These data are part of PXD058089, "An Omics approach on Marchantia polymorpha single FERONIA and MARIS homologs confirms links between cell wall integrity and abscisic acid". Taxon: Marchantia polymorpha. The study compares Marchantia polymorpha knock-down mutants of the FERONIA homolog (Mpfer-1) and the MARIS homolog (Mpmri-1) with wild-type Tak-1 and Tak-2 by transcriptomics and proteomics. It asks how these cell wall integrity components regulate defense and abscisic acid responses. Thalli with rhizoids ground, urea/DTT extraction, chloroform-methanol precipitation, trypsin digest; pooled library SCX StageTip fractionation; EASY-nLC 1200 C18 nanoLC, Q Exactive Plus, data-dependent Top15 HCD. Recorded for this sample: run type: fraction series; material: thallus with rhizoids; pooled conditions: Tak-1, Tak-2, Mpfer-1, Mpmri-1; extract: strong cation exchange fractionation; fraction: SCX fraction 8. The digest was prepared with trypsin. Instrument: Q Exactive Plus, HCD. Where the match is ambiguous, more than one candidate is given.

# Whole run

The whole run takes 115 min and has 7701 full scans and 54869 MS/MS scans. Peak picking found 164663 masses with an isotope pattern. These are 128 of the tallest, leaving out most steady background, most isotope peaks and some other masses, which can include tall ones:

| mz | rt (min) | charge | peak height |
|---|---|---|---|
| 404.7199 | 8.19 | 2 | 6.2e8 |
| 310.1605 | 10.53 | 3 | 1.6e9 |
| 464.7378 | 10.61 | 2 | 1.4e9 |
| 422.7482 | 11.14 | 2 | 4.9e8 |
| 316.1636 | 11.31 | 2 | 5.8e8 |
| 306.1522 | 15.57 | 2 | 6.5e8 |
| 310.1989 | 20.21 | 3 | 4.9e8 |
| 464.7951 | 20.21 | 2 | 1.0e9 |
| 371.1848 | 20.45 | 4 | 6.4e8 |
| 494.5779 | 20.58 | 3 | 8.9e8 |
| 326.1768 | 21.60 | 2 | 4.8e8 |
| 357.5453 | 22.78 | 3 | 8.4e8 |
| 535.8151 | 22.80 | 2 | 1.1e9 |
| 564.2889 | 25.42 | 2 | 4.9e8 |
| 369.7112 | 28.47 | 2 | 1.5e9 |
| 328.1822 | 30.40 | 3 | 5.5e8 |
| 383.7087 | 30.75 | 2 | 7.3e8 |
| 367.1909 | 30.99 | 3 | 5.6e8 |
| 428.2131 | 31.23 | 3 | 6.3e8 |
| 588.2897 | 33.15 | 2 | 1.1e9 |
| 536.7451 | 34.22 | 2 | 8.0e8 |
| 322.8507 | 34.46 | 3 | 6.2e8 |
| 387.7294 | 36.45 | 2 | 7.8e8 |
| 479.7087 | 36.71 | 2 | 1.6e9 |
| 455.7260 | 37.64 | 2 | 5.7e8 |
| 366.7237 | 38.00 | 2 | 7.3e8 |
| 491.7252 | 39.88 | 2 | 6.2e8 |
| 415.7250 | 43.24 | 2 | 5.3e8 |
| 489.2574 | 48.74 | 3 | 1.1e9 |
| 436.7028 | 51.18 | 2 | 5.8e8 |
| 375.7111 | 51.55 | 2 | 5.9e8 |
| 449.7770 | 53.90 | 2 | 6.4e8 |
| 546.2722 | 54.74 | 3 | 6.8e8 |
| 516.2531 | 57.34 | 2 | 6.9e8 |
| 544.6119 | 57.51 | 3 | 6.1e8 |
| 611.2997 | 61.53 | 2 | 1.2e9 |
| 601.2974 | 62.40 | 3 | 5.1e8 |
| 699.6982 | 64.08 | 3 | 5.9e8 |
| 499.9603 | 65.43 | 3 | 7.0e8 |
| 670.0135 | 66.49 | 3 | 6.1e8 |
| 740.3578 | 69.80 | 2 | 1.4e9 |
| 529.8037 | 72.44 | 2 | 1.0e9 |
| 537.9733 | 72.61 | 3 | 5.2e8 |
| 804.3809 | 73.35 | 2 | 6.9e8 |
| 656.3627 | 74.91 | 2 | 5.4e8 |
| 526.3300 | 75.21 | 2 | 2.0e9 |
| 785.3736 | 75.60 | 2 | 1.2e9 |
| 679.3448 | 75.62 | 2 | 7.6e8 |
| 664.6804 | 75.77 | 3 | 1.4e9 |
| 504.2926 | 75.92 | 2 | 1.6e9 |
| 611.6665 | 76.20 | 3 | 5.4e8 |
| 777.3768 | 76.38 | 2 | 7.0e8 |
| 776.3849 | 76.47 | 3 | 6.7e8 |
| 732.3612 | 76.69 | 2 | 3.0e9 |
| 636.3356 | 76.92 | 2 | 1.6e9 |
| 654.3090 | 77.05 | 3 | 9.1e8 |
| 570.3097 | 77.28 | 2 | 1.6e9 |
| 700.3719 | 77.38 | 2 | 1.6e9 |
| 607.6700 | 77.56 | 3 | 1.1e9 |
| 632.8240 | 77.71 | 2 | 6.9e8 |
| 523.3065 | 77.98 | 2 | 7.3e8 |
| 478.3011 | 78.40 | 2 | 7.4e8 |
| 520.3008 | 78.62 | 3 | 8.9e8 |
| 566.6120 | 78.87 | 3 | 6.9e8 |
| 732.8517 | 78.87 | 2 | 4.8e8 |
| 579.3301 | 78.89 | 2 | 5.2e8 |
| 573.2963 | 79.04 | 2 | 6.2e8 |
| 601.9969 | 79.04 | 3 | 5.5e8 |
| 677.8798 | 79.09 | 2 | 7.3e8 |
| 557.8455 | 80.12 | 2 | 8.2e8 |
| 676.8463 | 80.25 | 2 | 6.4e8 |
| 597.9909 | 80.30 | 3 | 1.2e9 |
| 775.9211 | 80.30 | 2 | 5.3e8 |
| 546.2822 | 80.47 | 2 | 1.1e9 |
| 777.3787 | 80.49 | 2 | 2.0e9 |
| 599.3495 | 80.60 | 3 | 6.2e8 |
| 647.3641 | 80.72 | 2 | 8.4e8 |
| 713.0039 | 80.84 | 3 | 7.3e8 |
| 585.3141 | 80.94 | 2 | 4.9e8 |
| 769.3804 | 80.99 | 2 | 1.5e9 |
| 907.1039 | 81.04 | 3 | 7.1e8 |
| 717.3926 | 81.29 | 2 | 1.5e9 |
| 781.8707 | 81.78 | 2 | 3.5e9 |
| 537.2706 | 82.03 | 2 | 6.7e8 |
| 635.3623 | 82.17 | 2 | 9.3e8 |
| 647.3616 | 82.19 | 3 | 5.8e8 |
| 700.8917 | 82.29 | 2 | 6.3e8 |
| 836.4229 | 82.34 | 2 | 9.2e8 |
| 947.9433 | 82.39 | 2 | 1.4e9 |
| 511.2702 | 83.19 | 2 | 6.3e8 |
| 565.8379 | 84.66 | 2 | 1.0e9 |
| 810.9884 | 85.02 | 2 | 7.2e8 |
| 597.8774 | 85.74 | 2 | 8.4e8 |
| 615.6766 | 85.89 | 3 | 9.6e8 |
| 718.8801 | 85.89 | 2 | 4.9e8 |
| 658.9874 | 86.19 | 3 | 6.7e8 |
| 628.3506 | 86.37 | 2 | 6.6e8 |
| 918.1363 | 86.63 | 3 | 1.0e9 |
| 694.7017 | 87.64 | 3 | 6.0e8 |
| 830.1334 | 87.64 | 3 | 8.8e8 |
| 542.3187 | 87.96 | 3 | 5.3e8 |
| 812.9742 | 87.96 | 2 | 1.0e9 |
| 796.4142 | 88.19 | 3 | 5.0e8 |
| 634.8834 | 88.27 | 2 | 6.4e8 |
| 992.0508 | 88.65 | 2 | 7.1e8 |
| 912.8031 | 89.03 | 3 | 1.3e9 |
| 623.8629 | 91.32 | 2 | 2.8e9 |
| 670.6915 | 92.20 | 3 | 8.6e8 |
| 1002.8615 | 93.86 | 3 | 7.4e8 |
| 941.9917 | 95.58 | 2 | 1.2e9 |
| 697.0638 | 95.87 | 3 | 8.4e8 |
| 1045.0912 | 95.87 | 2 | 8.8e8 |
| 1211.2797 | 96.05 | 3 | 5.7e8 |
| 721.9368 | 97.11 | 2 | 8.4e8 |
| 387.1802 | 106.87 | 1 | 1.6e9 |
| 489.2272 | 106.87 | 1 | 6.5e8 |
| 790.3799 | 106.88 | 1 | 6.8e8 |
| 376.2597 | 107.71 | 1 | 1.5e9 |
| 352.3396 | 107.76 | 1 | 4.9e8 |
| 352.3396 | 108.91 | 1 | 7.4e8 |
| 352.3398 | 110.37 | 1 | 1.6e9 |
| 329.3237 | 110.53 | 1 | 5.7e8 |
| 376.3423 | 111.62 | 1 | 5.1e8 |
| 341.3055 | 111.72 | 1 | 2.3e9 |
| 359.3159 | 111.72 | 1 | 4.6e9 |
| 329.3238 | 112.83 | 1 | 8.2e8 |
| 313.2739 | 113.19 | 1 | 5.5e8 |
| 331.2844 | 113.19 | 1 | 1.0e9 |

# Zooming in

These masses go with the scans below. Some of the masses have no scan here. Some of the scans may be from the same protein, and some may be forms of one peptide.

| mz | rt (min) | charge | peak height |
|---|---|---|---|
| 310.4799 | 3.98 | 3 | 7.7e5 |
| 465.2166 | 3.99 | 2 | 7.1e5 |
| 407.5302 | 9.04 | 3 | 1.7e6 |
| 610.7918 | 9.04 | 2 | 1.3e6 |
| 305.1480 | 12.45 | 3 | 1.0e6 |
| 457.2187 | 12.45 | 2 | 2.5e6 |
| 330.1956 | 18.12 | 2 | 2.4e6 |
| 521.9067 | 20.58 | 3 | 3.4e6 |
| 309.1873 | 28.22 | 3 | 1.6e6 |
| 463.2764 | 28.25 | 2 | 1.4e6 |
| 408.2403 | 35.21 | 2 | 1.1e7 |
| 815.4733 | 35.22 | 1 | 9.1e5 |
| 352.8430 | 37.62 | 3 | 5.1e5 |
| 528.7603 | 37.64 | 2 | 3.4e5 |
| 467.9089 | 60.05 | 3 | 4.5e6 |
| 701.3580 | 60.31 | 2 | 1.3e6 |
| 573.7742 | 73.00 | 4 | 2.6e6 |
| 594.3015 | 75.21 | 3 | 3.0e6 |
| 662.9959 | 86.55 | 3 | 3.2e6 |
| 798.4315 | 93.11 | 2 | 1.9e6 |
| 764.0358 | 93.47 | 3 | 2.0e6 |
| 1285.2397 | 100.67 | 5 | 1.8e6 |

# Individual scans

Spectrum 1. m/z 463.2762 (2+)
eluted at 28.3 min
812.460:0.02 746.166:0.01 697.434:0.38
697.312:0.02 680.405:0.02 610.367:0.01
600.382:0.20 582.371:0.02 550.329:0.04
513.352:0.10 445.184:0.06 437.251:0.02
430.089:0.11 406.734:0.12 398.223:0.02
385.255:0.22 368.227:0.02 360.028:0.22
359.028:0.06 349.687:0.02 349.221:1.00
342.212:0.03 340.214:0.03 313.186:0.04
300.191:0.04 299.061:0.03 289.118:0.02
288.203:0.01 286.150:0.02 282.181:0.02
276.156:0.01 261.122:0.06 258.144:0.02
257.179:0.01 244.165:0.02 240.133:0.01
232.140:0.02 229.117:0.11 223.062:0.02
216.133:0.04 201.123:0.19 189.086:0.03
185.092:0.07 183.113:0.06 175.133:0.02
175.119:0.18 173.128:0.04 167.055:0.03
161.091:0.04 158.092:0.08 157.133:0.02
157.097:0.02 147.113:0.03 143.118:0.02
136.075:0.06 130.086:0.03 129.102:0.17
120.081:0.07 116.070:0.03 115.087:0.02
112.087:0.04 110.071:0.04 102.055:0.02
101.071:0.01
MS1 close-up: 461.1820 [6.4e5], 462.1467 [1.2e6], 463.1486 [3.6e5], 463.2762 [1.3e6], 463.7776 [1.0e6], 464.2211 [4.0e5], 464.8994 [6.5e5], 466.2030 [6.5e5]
Annotated peaks: 349.221 is y6++ | 697.434 is y6 | 385.255 is y3 | 600.382 is y5 | 201.123 is a2 | 175.119 is y1 | 406.734 is y7++ | 229.117 is b2 | 513.352 is y4 | 158.092 is y1-NH3 | 185.092 is int. PS | 112.087 is immonium R-NH3 | 313.186 is int. PSK | 216.133 is int. SK | 340.214 is y6-H2O++ | 680.405 is y6-NH3 | 157.097 is int. PS-CO | 398.223 is y7-NH3++ | 368.227 is y3-NH3 | 812.460 is y7 | 582.371 is y5-H2O | 288.203 is y2 | 257.179 is y4++
Peptide call: LDPSKPLR
Confidence in the match: 99%
Protein: Tyrosinase copper-binding domain-containing protein (AXG93_1663s1040, A0A176W193)

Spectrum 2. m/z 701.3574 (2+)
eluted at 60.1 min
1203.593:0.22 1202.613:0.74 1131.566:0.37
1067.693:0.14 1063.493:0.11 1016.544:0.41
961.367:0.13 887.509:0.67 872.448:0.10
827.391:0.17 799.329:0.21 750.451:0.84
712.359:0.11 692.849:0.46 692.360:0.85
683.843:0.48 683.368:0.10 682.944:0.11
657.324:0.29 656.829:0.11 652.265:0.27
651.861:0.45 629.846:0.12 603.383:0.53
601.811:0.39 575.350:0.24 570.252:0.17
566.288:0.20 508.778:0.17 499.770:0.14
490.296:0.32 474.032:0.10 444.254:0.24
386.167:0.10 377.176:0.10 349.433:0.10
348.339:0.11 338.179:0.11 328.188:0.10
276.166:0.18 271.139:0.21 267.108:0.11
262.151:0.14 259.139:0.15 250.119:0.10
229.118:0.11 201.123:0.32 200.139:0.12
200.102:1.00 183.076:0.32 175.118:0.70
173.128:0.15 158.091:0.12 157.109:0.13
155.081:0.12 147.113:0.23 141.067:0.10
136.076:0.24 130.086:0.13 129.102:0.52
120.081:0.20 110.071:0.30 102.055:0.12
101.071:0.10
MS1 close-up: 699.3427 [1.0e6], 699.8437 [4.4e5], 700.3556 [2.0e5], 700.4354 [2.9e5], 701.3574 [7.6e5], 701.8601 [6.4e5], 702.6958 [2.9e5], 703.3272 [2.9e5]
Annotated peaks: 200.102 is b2 | 692.360 is p-H2O++ | 750.451 is y6 | 1202.613 is y10 | 175.118 is y1 | 887.509 is y7 | 603.383 is y5 | 692.849 is p-NH3++ | 1016.544 is y8 | 601.811 is y10++ | 1131.566 is y9 | 183.076 is b2-NH3 | 490.296 is y4 | 110.071 is immonium H | 657.324 is y11-NH3++ | 652.265 is b6 | 444.254 is y7++ | 799.329 is b7 | 271.139 is b3 | 120.081 is immonium F | 566.288 is y9++ | 276.166 is y2 | 508.778 is y8++ | 259.139 is y2-NH3 | 499.770 is y8-H2O++ | 157.109 is y1-H2O | 158.091 is y1-NH3 | 102.055 is immonium E | 656.829 is y11-H2O++ | 267.108 is int. EH | 386.167 is b4 | 101.071 is immonium Q
Peptide call: AQADEHFLTLTR
Confidence in the match: 99%
Protein: RPW8 domain-containing protein (Mp_3g09190, A0AAF6AYY8)

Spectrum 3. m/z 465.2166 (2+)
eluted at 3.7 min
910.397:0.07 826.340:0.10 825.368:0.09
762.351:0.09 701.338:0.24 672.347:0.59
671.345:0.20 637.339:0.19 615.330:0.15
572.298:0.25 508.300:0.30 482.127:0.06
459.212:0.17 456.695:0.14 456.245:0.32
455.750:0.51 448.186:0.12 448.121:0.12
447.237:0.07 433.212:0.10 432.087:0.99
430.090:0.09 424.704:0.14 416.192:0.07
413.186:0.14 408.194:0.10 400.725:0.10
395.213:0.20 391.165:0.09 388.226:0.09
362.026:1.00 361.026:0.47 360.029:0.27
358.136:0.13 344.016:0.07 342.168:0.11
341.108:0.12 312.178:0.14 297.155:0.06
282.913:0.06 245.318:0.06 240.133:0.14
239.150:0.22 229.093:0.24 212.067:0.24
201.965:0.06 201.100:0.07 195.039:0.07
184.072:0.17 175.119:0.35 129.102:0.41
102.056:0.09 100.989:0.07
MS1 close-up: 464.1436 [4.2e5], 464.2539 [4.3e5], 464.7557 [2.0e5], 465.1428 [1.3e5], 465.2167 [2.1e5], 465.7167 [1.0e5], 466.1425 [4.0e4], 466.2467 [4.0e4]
Annotated peaks: 175.119 is y1 | 508.300 is y4-CH4SO | 572.298 is y4 | 701.338 is y5 | 212.067 is b2-NH3 | 229.093 is b2 | 395.213 is y3-CH4SO | 637.339 is y5-CH4SO | 459.212 is y3 | 312.178 is y2 | 358.136 is b3 | 341.108 is b3-NH3 | 342.168 is y5-H2O++ | 408.194 is y6++ | 102.056 is immonium E | 201.100 is a2
Peptide call: NNELM(ox)HR
Confidence in the match: 99%
Protein: Tyrosinase copper-binding domain-containing protein (AXG93_1663s1040, A0A176W193)

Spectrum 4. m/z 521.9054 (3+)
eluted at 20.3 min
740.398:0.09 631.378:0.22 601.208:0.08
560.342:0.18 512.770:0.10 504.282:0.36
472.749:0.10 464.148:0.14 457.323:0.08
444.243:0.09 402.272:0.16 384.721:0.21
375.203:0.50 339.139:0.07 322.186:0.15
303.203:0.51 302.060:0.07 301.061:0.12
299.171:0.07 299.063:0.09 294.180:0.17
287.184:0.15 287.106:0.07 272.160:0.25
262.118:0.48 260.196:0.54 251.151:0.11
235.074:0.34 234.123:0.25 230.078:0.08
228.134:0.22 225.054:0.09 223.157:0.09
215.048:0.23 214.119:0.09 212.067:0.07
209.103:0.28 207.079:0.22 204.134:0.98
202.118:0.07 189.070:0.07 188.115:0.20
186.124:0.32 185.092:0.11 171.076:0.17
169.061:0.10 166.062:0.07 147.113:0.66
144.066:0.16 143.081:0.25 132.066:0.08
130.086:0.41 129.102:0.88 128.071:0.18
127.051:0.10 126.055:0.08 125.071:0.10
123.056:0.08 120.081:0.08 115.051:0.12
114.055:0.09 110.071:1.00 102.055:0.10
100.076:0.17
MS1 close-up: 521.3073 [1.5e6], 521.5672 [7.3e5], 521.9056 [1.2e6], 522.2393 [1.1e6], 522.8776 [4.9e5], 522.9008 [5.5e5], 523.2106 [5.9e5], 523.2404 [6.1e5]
Annotated peaks: no assignments
Peptide call: not identified

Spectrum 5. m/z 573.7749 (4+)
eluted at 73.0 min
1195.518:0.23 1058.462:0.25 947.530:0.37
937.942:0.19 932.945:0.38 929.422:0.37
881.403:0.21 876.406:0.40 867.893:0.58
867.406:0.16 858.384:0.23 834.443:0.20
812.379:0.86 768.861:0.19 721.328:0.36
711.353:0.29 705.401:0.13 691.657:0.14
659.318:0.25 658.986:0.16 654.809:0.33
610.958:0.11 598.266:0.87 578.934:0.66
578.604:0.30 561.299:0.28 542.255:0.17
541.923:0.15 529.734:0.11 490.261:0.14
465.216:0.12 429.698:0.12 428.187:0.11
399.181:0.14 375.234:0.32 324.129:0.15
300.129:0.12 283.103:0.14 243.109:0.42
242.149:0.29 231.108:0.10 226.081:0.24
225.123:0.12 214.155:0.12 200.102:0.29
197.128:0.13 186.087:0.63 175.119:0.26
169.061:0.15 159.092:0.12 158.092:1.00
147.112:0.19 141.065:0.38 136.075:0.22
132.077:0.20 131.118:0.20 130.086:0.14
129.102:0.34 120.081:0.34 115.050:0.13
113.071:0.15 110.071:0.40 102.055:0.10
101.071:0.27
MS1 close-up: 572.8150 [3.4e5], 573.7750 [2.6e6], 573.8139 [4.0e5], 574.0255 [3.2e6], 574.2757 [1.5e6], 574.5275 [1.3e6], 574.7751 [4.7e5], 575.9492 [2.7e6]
Annotated peaks: 158.092 is a2 | 598.266 is y10++ | 812.379 is y14++ | 186.087 is b2 | 867.893 is y15-NH3++ | 243.109 is int. NQ | 876.406 is y15++ | 110.071 is immonium H | 932.945 is y16++ | 929.422 is y8 | 721.328 is y6 | 654.809 is y11++ | 375.234 is y3 | 242.149 is int. QL | 711.353 is y12++ | 561.299 is y5 | 101.071 is immonium Q | 175.119 is y1 | 1058.462 is y9 | 858.384 is y7 | 1195.518 is y10 | 768.861 is y13++ | 542.255 is y14+++ 13C | 867.406 is y15-H2O++ | 169.061 is b2-NH3 | 541.923 is y14+++ | 399.181 is y10+++ | 283.103 is b3-NH3 | 490.261 is y4 | 429.698 is y7++ | 214.155 is int. QL-CO | 465.216 is y8++ | 300.129 is b3 | 428.187 is b4 | 529.734 is y9++ | 102.055 is immonium E
Peptide call: NANQLQSDLIHEAHC(cam)ADLSR
Confidence in the match: 99%
Protein: RPW8 domain-containing protein (Mp_3g09190, A0AAF6AYY8)

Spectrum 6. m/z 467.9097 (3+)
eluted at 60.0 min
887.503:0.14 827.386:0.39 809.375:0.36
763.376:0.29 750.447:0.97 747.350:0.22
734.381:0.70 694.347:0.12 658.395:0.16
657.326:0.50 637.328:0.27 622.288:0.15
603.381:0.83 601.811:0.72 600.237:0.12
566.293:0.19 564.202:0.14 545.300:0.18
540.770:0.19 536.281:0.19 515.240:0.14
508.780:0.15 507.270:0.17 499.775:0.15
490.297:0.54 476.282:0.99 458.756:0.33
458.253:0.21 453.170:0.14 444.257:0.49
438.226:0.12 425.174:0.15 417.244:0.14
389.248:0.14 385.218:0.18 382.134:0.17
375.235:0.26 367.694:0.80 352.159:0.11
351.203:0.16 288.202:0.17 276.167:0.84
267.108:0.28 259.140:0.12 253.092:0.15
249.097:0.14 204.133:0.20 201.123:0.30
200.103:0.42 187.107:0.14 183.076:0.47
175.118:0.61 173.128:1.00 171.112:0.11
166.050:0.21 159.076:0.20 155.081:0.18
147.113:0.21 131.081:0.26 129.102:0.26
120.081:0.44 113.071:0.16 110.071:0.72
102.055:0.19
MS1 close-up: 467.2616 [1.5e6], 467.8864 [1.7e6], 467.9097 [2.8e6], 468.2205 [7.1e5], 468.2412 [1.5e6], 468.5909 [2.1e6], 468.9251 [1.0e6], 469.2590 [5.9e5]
The same neutral mass as scan 2, at another charge and at about the same time. Shared peaks include scan 2's y4, y5, y6, y7, y7++, y8++, y9++ and y10++.
Annotated peaks: 750.447 is y6 | 276.167 is y2 | 603.381 is y5 | 110.071 is immonium H | 601.811 is y10++ | 175.118 is y1 | 490.297 is y4 | 657.326 is y11-NH3++ | 444.257 is y7++ | 183.076 is b2-NH3 | 120.081 is immonium F | 200.103 is b2 | 267.108 is int. EH | 102.055 is immonium E | 566.293 is y9++ | 382.134 is int. DEH | 508.780 is y8++ | 499.775 is y8-H2O++ | 389.248 is y3 | 887.503 is y7 | 249.097 is int. EH-H2O | 453.170 is int. ADEH | 259.140 is y2-NH3
Peptide call: AQADEHFLTLTR
Confidence in the match: 99%
Protein: RPW8 domain-containing protein (Mp_3g09190, A0AAF6AYY8)

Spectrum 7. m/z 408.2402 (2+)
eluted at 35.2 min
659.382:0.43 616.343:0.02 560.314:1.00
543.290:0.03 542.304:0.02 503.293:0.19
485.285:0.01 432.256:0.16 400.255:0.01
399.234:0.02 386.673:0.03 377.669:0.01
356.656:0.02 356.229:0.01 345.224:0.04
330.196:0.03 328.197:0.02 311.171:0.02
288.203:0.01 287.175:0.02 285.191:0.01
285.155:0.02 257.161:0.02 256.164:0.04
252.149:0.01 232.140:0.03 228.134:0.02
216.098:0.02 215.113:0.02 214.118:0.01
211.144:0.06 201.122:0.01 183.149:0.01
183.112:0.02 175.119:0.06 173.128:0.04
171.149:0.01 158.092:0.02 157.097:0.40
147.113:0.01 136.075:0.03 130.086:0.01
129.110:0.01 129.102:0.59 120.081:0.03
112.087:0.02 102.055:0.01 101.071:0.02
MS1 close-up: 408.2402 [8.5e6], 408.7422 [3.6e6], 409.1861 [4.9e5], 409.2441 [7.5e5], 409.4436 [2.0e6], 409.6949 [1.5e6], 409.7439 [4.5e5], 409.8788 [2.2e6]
Annotated peaks: 560.314 is y6 | 129.102 is a2 | 659.382 is y7 | 157.097 is b2 | 503.293 is y5 | 432.256 is y4 | 175.119 is y1 | 173.128 is int. SL-CO | 345.224 is y3 | 256.164 is b3 | 232.140 is y2 | 330.196 is y7++ | 543.290 is y6-NH3 | 215.113 is y2-NH3 | 542.304 is y6-H2O | 183.112 is int. SL-H2O | 158.092 is y1-NH3 | 399.234 is p-H2O++ | 228.134 is int. VGA | 216.098 is int. GAS | 328.197 is y3-NH3 | 112.087 is immonium R-NH3 | 252.149 is y5++ | 201.122 is int. SL | 485.285 is y5-H2O
Peptide call: GVVGASLGR
Confidence in the match: 99%
Protein: Leucine-rich repeat-containing N-terminal plant-type domain-containing protein (AXG93_3776s1040, A0A176VWY2)

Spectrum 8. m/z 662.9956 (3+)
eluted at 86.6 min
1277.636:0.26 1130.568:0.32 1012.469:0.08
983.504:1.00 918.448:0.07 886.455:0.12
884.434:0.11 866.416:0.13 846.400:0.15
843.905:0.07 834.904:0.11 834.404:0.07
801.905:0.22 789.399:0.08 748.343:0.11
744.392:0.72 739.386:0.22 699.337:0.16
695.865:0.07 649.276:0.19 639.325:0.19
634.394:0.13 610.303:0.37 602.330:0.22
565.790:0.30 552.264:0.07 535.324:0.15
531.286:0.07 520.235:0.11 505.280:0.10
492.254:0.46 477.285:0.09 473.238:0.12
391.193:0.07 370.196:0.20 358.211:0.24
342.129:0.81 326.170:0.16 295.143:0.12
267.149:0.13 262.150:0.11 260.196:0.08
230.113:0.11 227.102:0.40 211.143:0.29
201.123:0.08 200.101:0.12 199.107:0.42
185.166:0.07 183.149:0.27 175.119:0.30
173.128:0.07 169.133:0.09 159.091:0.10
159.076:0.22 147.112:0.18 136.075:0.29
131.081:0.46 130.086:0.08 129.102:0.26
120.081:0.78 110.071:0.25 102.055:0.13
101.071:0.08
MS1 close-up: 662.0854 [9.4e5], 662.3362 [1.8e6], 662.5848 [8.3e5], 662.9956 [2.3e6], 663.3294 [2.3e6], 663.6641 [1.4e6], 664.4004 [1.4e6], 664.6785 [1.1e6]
Annotated peaks: 983.504 is y8 | 342.129 is int. PED | 120.081 is immonium F | 744.392 is y12++ | 492.254 is y8++ | 131.081 is a2 | 199.107 is int. PE-CO | 227.102 is int. PE | 610.303 is y15+++ | 1130.568 is y9 | 175.119 is y1 | 565.790 is y9++ | 211.143 is int. PI | 183.149 is int. PI-CO | 1277.636 is y10 | 110.071 is immonium H | 358.211 is int. PIF | 602.330 is y5 | 739.386 is y6 | 159.076 is b2 | 801.905 is y13++ | 370.196 is y6++ | 639.325 is y10++ | 326.170 is int. DPI | 699.337 is int. PEDPIF | 102.055 is immonium E | 267.149 is int. FF-CO | 866.416 is y14++ | 473.238 is int. DPIF | 295.143 is int. FF | 886.455 is y7 | 505.280 is int. PIFF | 531.286 is y4 | 695.865 is y11++ | 552.264 is int. PEDPI
Peptide call: SAPEDPIFFPFHANLER
Confidence in the match: 99%
Protein: Tyrosinase copper-binding domain-containing protein (AXG93_1663s1040, A0A176W193)
Likely interfering peptide: EGYLNKEDLIAHVDSVLVEEESR [z=4] - 262.150 is y2 | 391.193 is y3 | 520.235 is y4 | 649.276 is y5 | 748.343 is y6

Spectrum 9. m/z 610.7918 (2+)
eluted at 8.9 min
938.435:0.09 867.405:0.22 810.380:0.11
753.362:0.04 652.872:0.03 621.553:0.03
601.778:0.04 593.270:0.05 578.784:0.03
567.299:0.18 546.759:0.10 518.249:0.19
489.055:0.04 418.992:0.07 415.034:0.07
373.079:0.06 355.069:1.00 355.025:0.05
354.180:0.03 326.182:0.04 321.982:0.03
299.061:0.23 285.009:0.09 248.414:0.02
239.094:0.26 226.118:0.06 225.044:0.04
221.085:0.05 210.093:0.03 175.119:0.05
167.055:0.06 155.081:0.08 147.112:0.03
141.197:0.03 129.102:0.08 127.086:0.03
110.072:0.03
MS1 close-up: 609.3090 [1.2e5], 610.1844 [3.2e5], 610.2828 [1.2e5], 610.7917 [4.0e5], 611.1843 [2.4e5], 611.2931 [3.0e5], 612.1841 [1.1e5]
Annotated peaks: 867.405 is y9 | 518.249 is y11++ | 567.299 is y5 | 810.380 is y8 | 546.759 is y12++ | 938.435 is y10 | 226.118 is int. AGP | 175.119 is y1 | 326.182 is a5 | 753.362 is y7 | 601.778 is p-H2O++ | 110.072 is immonium H | 354.180 is b5
Peptide call: GAGPAGGGEPGHTR
Confidence in the match: 99%
Protein: BRCA1-associated protein (Mp_3g06680, A0AAF6AY35)

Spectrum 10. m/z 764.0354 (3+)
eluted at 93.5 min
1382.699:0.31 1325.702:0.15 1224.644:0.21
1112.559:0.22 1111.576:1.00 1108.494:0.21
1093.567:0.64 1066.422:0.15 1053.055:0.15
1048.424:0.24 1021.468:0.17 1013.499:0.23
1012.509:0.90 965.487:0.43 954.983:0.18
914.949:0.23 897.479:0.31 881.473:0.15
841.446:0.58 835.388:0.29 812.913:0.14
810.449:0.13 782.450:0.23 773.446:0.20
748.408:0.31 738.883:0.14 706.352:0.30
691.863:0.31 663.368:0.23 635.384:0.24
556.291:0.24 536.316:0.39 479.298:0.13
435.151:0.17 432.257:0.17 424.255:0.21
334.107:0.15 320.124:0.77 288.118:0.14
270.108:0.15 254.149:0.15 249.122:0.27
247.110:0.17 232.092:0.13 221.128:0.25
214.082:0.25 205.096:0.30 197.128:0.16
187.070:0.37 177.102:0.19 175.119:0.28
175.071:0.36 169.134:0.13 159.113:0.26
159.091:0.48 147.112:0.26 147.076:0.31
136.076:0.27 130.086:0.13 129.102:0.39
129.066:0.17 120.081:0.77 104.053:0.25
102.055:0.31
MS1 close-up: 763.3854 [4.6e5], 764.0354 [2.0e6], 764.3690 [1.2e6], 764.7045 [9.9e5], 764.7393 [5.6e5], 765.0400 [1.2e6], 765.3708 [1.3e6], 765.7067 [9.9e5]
Annotated peaks: 1111.576 is y10 | 1012.509 is y9 | 120.081 is immonium F | 1093.567 is y10-H2O | 841.446 is y16++ | 965.487 is y18++ | 129.102 is y1-H2O | 536.316 is y5 | 187.070 is int. GE | 175.071 is b2 | 102.055 is immonium E | 147.076 is a2 | 748.408 is y14++ | 897.479 is y8 | 691.863 is y13++ | 205.096 is int. GF | 147.112 is y1 | 214.082 is b3-H2O | 104.053 is immonium M | 635.384 is y6 | 556.291 is y10++ | 1048.424 is b11-H2O | 914.949 is y17++ | 782.450 is y7 | 1224.644 is y11 | 177.102 is int. GF-CO | 435.151 is int. GETM(ox) | 334.107 is int. M(ox)GE | 270.108 is int. GET-H2O | 1325.702 is y12 | 1066.422 is b11 | 288.118 is int. GET | 130.086 is y1-NH3 | 232.092 is b3 | 479.298 is y4
Peptide call: SSGETM(ox)GELGTIVDDFVGGFKK
Confidence in the match: 99%
Protein: Glycine-rich protein (AXG93_4620s1850, A0A176VX38)

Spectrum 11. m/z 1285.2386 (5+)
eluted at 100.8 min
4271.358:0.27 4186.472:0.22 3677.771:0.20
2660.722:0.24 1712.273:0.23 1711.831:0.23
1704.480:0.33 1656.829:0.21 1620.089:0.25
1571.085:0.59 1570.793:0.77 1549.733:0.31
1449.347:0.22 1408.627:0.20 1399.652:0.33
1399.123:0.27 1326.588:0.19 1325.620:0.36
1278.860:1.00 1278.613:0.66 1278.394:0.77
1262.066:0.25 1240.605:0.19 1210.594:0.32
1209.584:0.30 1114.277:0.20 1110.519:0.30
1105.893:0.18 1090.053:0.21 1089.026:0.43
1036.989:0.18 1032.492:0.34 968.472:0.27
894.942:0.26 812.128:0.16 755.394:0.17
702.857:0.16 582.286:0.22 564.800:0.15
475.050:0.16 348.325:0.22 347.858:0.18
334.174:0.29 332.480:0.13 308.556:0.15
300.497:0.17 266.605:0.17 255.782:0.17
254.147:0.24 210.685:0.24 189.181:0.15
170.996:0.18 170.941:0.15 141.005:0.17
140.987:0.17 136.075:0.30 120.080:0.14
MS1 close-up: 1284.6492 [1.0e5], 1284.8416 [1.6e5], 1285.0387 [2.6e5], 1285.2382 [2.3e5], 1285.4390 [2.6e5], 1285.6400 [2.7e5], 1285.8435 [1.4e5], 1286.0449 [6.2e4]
Annotated peaks: no assignments
Peptide call: unidentified

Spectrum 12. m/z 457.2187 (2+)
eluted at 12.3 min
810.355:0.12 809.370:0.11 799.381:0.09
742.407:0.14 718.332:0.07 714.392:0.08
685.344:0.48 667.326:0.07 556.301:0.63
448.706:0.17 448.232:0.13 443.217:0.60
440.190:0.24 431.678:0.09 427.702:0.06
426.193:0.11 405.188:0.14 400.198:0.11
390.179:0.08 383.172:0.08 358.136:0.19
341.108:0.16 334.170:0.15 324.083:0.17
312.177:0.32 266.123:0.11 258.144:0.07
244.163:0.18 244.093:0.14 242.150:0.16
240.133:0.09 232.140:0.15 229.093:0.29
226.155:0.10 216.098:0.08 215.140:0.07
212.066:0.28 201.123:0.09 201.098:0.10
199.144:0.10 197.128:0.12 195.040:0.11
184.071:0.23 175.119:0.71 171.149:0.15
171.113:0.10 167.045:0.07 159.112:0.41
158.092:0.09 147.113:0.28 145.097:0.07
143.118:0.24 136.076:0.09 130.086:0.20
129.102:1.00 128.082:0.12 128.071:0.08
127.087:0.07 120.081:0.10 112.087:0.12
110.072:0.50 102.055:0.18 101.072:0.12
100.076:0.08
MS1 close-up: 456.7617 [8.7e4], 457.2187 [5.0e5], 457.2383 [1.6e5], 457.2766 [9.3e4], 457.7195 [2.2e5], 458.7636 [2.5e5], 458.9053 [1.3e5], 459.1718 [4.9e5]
Compared with scan 3, the neutral mass is about 16.00 Da lighter. Shared peaks include that scan's b2, b3, y1 and y2. Moved by the same mass, divided by the ion's charge: that scan's y3 to 443.217, y4 to 556.301, y5 to 685.344, y6++ to 400.198.
Annotated peaks: 175.119 is y1 | 556.301 is y4 | 443.217 is y3 | 110.072 is immonium H | 685.344 is y5 | 312.177 is y2 | 229.093 is b2 | 212.066 is b2-NH3 | 358.136 is b3 | 102.055 is immonium E | 448.706 is p-NH3++ | 341.108 is b3-NH3 | 334.170 is y5-H2O++ | 244.093 is int. NE | 112.087 is immonium R-NH3 | 400.198 is y6++ | 426.193 is y3-NH3 | 201.098 is a2 | 799.381 is y6 | 158.092 is y1-NH3 | 216.098 is int. NE-CO
Peptide call: NNELMHR
Confidence in the match: 99%
Protein: Tyrosinase copper-binding domain-containing protein (AXG93_1663s1040, A0A176W193)

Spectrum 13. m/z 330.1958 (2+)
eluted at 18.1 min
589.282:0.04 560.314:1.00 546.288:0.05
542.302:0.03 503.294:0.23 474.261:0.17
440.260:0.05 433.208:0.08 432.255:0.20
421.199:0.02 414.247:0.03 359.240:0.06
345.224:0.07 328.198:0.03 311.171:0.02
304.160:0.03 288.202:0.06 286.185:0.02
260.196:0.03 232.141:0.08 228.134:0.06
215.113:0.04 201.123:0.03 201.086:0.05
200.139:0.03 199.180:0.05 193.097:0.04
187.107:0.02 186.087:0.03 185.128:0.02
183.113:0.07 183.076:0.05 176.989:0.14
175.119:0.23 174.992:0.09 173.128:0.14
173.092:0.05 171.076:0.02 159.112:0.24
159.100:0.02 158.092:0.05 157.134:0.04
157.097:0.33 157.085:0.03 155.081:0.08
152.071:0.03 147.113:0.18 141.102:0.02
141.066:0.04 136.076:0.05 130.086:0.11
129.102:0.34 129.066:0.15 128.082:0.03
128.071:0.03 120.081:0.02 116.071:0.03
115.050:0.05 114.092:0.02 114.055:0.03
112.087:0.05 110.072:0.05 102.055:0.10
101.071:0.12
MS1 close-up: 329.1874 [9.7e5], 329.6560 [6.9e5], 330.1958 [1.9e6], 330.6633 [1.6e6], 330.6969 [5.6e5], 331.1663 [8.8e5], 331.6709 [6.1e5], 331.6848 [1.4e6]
Against scan 7, the neutral mass is about 156.09 Da lighter. Recurring here: that scan's y1, y2, y3, y4, y5 and y6.
Annotated peaks: 560.314 is y6 | 129.102 is a2 | 157.097 is b2 | 503.294 is y5 | 175.119 is y1 | 432.255 is y4 | 129.066 is int. GA | 173.128 is int. SL-CO | 101.071 is int. GA-CO | 232.141 is y2 | 345.224 is y3 | 183.113 is int. SL-H2O | 228.134 is b3 | 112.087 is immonium R-NH3 | 158.092 is y1-NH3 | 215.113 is y2-NH3 | 201.123 is int. SL | 328.198 is y3-NH3 | 200.139 is a3 | 542.302 is y6-H2O | 414.247 is y4-H2O
Peptide call: VGASLGR
Confidence in the match: 99%
Protein: Leucine-rich repeat-containing N-terminal plant-type domain-containing protein (AXG93_3776s1040, A0A176VWY2)

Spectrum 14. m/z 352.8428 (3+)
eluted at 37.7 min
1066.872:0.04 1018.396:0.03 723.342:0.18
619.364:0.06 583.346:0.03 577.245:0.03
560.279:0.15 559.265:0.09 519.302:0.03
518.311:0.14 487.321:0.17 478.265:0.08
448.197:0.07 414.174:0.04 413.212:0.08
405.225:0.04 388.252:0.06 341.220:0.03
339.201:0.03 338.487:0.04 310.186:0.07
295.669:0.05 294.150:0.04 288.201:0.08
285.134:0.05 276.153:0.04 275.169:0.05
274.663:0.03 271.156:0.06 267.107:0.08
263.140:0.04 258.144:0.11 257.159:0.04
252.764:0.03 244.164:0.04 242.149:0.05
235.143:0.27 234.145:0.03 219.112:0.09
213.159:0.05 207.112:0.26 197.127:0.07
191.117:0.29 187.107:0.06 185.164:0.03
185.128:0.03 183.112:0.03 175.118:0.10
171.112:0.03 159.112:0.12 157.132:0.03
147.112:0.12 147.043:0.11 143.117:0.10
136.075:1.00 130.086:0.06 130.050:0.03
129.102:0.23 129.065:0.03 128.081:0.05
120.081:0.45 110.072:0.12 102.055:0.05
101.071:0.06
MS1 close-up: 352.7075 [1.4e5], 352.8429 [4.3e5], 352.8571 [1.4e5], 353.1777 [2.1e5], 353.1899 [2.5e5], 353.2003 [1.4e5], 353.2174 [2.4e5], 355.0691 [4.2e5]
Annotated peaks: 136.075 is immonium Y | 120.081 is immonium F | 235.143 is int. YV-CO | 207.112 is y3++ | 129.102 is y1-H2O | 723.342 is y5 | 560.279 is y4 | 147.112 is y1 | 110.072 is immonium H | 258.144 is y2-H2O | 413.212 is y3 | 267.107 is int. HE | 448.197 is int. YFH | 130.086 is y1-NH3 | 285.134 is int. FH | 102.055 is immonium E | 263.140 is int. YV | 276.153 is y2 | 414.174 is int. FHE
Peptide call: AYVYFHEK
Confidence in the match: 85%
Protein: Tyrosinase copper-binding domain-containing protein (AXG93_1663s1040, A0A176W193)

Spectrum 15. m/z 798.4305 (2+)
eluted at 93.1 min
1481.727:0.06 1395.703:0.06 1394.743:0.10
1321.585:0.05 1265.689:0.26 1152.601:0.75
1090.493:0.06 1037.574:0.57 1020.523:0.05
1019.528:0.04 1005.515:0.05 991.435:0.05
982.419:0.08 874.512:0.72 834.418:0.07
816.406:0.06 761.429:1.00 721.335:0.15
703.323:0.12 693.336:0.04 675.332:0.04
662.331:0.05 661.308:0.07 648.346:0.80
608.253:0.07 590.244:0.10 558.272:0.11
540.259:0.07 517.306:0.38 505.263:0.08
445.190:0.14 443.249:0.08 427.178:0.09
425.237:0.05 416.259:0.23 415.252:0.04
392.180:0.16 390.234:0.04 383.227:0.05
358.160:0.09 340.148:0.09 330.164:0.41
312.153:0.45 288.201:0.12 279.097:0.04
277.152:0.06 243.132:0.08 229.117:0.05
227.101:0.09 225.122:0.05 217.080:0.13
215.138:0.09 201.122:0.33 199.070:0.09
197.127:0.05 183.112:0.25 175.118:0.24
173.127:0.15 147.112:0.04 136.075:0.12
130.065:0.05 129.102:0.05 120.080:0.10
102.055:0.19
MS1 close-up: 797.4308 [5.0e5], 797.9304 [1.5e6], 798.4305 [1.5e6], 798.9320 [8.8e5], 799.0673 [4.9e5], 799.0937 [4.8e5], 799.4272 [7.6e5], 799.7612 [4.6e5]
Annotated peaks: 761.429 is y6 | 648.346 is y5 | 1152.601 is y9 | 874.512 is y7 | 1037.574 is y8 | 312.153 is b3-H2O | 330.164 is b3 | 517.306 is y4 | 201.122 is b2 | 1265.689 is y10 | 183.112 is b2-H2O | 175.118 is y1 | 416.259 is y3 | 102.055 is immonium E | 392.180 is int. LDY | 173.127 is a2 | 721.335 is b6 | 445.190 is int. SELD | 217.080 is int. SE | 136.075 is immonium Y | 288.201 is y2 | 703.323 is b6-H2O | 558.272 is b5 | 358.160 is int. ELD | 199.070 is int. SE-H2O | 215.138 is int. EL-CO | 340.148 is int. ELD-H2O | 505.263 is int. LDYL | 443.249 is b4 | 243.132 is int. EL | 540.259 is b5-H2O | 834.418 is b7 | 816.406 is b7-H2O | 277.152 is int. YL | 225.122 is int. EL-H2O | 229.117 is int. LD | 425.237 is b4-H2O | 415.252 is a4 | 390.234 is int. YLI | 693.336 is a6 | 279.097 is int. DY
Peptide call: LSELDYLIMTQIR at M+1
Confidence in the match: 99%
Protein: Leucine-rich repeat-containing N-terminal plant-type domain-containing protein (AXG93_3776s1040, A0A176VWY2)

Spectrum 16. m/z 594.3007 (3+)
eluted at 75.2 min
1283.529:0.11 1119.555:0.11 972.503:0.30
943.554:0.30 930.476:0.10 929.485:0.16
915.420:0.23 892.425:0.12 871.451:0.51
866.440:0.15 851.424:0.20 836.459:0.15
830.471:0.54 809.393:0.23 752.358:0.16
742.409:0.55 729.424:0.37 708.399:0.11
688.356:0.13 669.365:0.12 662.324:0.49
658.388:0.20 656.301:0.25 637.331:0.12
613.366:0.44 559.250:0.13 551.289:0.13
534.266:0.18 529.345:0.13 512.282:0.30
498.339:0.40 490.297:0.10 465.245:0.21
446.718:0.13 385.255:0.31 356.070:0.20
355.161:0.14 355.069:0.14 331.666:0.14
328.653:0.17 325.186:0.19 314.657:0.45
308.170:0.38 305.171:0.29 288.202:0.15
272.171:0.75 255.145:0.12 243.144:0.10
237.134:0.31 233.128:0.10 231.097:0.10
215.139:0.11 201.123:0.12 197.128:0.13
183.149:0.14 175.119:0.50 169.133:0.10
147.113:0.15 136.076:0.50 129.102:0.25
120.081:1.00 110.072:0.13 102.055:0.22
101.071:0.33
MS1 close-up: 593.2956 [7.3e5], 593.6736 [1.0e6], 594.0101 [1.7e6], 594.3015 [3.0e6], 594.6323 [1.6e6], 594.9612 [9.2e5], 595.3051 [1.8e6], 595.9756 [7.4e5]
Annotated peaks: 120.081 is immonium F | 272.171 is y2 | 742.409 is y6 | 871.451 is y7 | 175.119 is y1 | 662.324 is b6 | 613.366 is y5 | 498.339 is y4 | 308.170 is b3 | 101.071 is immonium Q | 237.134 is b2 | 385.255 is y3 | 972.503 is y8 | 809.393 is b7 | 102.055 is immonium E | 534.266 is b5 | 331.666 is b6++ | 355.161 is int. PEQ | 110.072 is immonium H | 446.718 is b8-H2O++ | 255.145 is y2-NH3 | 892.425 is b8-H2O | 231.097 is int. TE
Peptide call: VHAPEQFTEEDLIPR
Confidence in the match: 99%
Protein: BRCA1-associated protein (Mp_3g06680, A0AAF6AY35)
Likely interfering peptide: NKTPAPVQITAEQILR [z=3] - 243.144 is b2 | 288.202 is y2 | 512.282 is b5 | 529.345 is y4 | 658.388 is y5 | 708.399 is b7 | 729.424 is y6 | 830.471 is y7 | 836.459 is b8 | 943.554 is y8

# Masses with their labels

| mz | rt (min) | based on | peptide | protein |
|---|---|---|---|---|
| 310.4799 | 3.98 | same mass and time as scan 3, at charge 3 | NNELM(ox)HR | Tyrosinase copper-binding domain-containing protein (A0A176W193) |
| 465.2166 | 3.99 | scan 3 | NNELM(ox)HR | Tyrosinase copper-binding domain-containing protein (A0A176W193) |
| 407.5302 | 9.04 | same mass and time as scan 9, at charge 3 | GAGPAGGGEPGHTR | BRCA1-associated protein (A0AAF6AY35) |
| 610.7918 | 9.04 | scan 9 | GAGPAGGGEPGHTR | BRCA1-associated protein (A0AAF6AY35) |
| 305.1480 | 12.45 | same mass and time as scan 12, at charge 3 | NNELMHR | Tyrosinase copper-binding domain-containing protein (A0A176W193) |
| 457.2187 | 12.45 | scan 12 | NNELMHR | Tyrosinase copper-binding domain-containing protein (A0A176W193) |
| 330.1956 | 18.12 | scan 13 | VGASLGR | Leucine-rich repeat-containing N-terminal plant-type domain-containing protein (A0A176VWY2) |
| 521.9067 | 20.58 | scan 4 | not assigned | - |
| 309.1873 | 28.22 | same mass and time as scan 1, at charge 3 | LDPSKPLR | Tyrosinase copper-binding domain-containing protein (A0A176W193) |
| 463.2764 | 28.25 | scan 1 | LDPSKPLR | Tyrosinase copper-binding domain-containing protein (A0A176W193) |
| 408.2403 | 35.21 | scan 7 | GVVGASLGR | Leucine-rich repeat-containing N-terminal plant-type domain-containing protein (A0A176VWY2) |
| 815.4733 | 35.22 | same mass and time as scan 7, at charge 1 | GVVGASLGR | Leucine-rich repeat-containing N-terminal plant-type domain-containing protein (A0A176VWY2) |
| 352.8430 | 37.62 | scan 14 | AYVYFHEK | Tyrosinase copper-binding domain-containing protein (A0A176W193) |
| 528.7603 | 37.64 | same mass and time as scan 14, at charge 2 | AYVYFHEK | Tyrosinase copper-binding domain-containing protein (A0A176W193) |
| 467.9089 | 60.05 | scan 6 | AQADEHFLTLTR | RPW8 domain-containing protein (A0AAF6AYY8) |
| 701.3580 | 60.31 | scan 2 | AQADEHFLTLTR | RPW8 domain-containing protein (A0AAF6AYY8) |
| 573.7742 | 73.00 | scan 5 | NANQLQSDLIHEAHC(cam)ADLSR | RPW8 domain-containing protein (A0AAF6AYY8) |
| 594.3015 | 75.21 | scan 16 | VHAPEQFTEEDLIPR | BRCA1-associated protein (A0AAF6AY35) |
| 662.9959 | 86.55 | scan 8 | SAPEDPIFFPFHANLER | Tyrosinase copper-binding domain-containing protein (A0A176W193) |
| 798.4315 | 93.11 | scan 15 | LSELDYLIMTQIR at M+1 | Leucine-rich repeat-containing N-terminal plant-type domain-containing protein (A0A176VWY2) |
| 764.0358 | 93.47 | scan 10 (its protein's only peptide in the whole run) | SSGETM(ox)GELGTIVDDFVGGFKK | Glycine-rich protein (A0A176VX38) (rests on one peptide) |
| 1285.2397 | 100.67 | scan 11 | not assigned | - |

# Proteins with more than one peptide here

- Scans 1, 3, 8, 12 and 14: 4 peptides of Tyrosinase copper-binding domain-containing protein (AXG93_1663s1040, A0A176W193). These scans cover residues 92-99, 176-183, 286-292 and 347-363 of its 435 residues.
- Scans 2, 5 and 6: 2 peptides of RPW8 domain-containing protein (Mp_3g09190, A0AAF6AYY8). These scans cover residues 150-169 and 200-211 of its 221 residues.
- Scans 7, 13 and 15: 3 peptides of Leucine-rich repeat-containing N-terminal plant-type domain-containing protein (AXG93_3776s1040, A0A176VWY2). These scans cover residues 102-123 of its 595 residues.
- Scans 9 and 16: 2 peptides of BRCA1-associated protein (Mp_3g06680, A0AAF6AY35). These scans cover residues 6-20 and 44-57 of its 513 residues.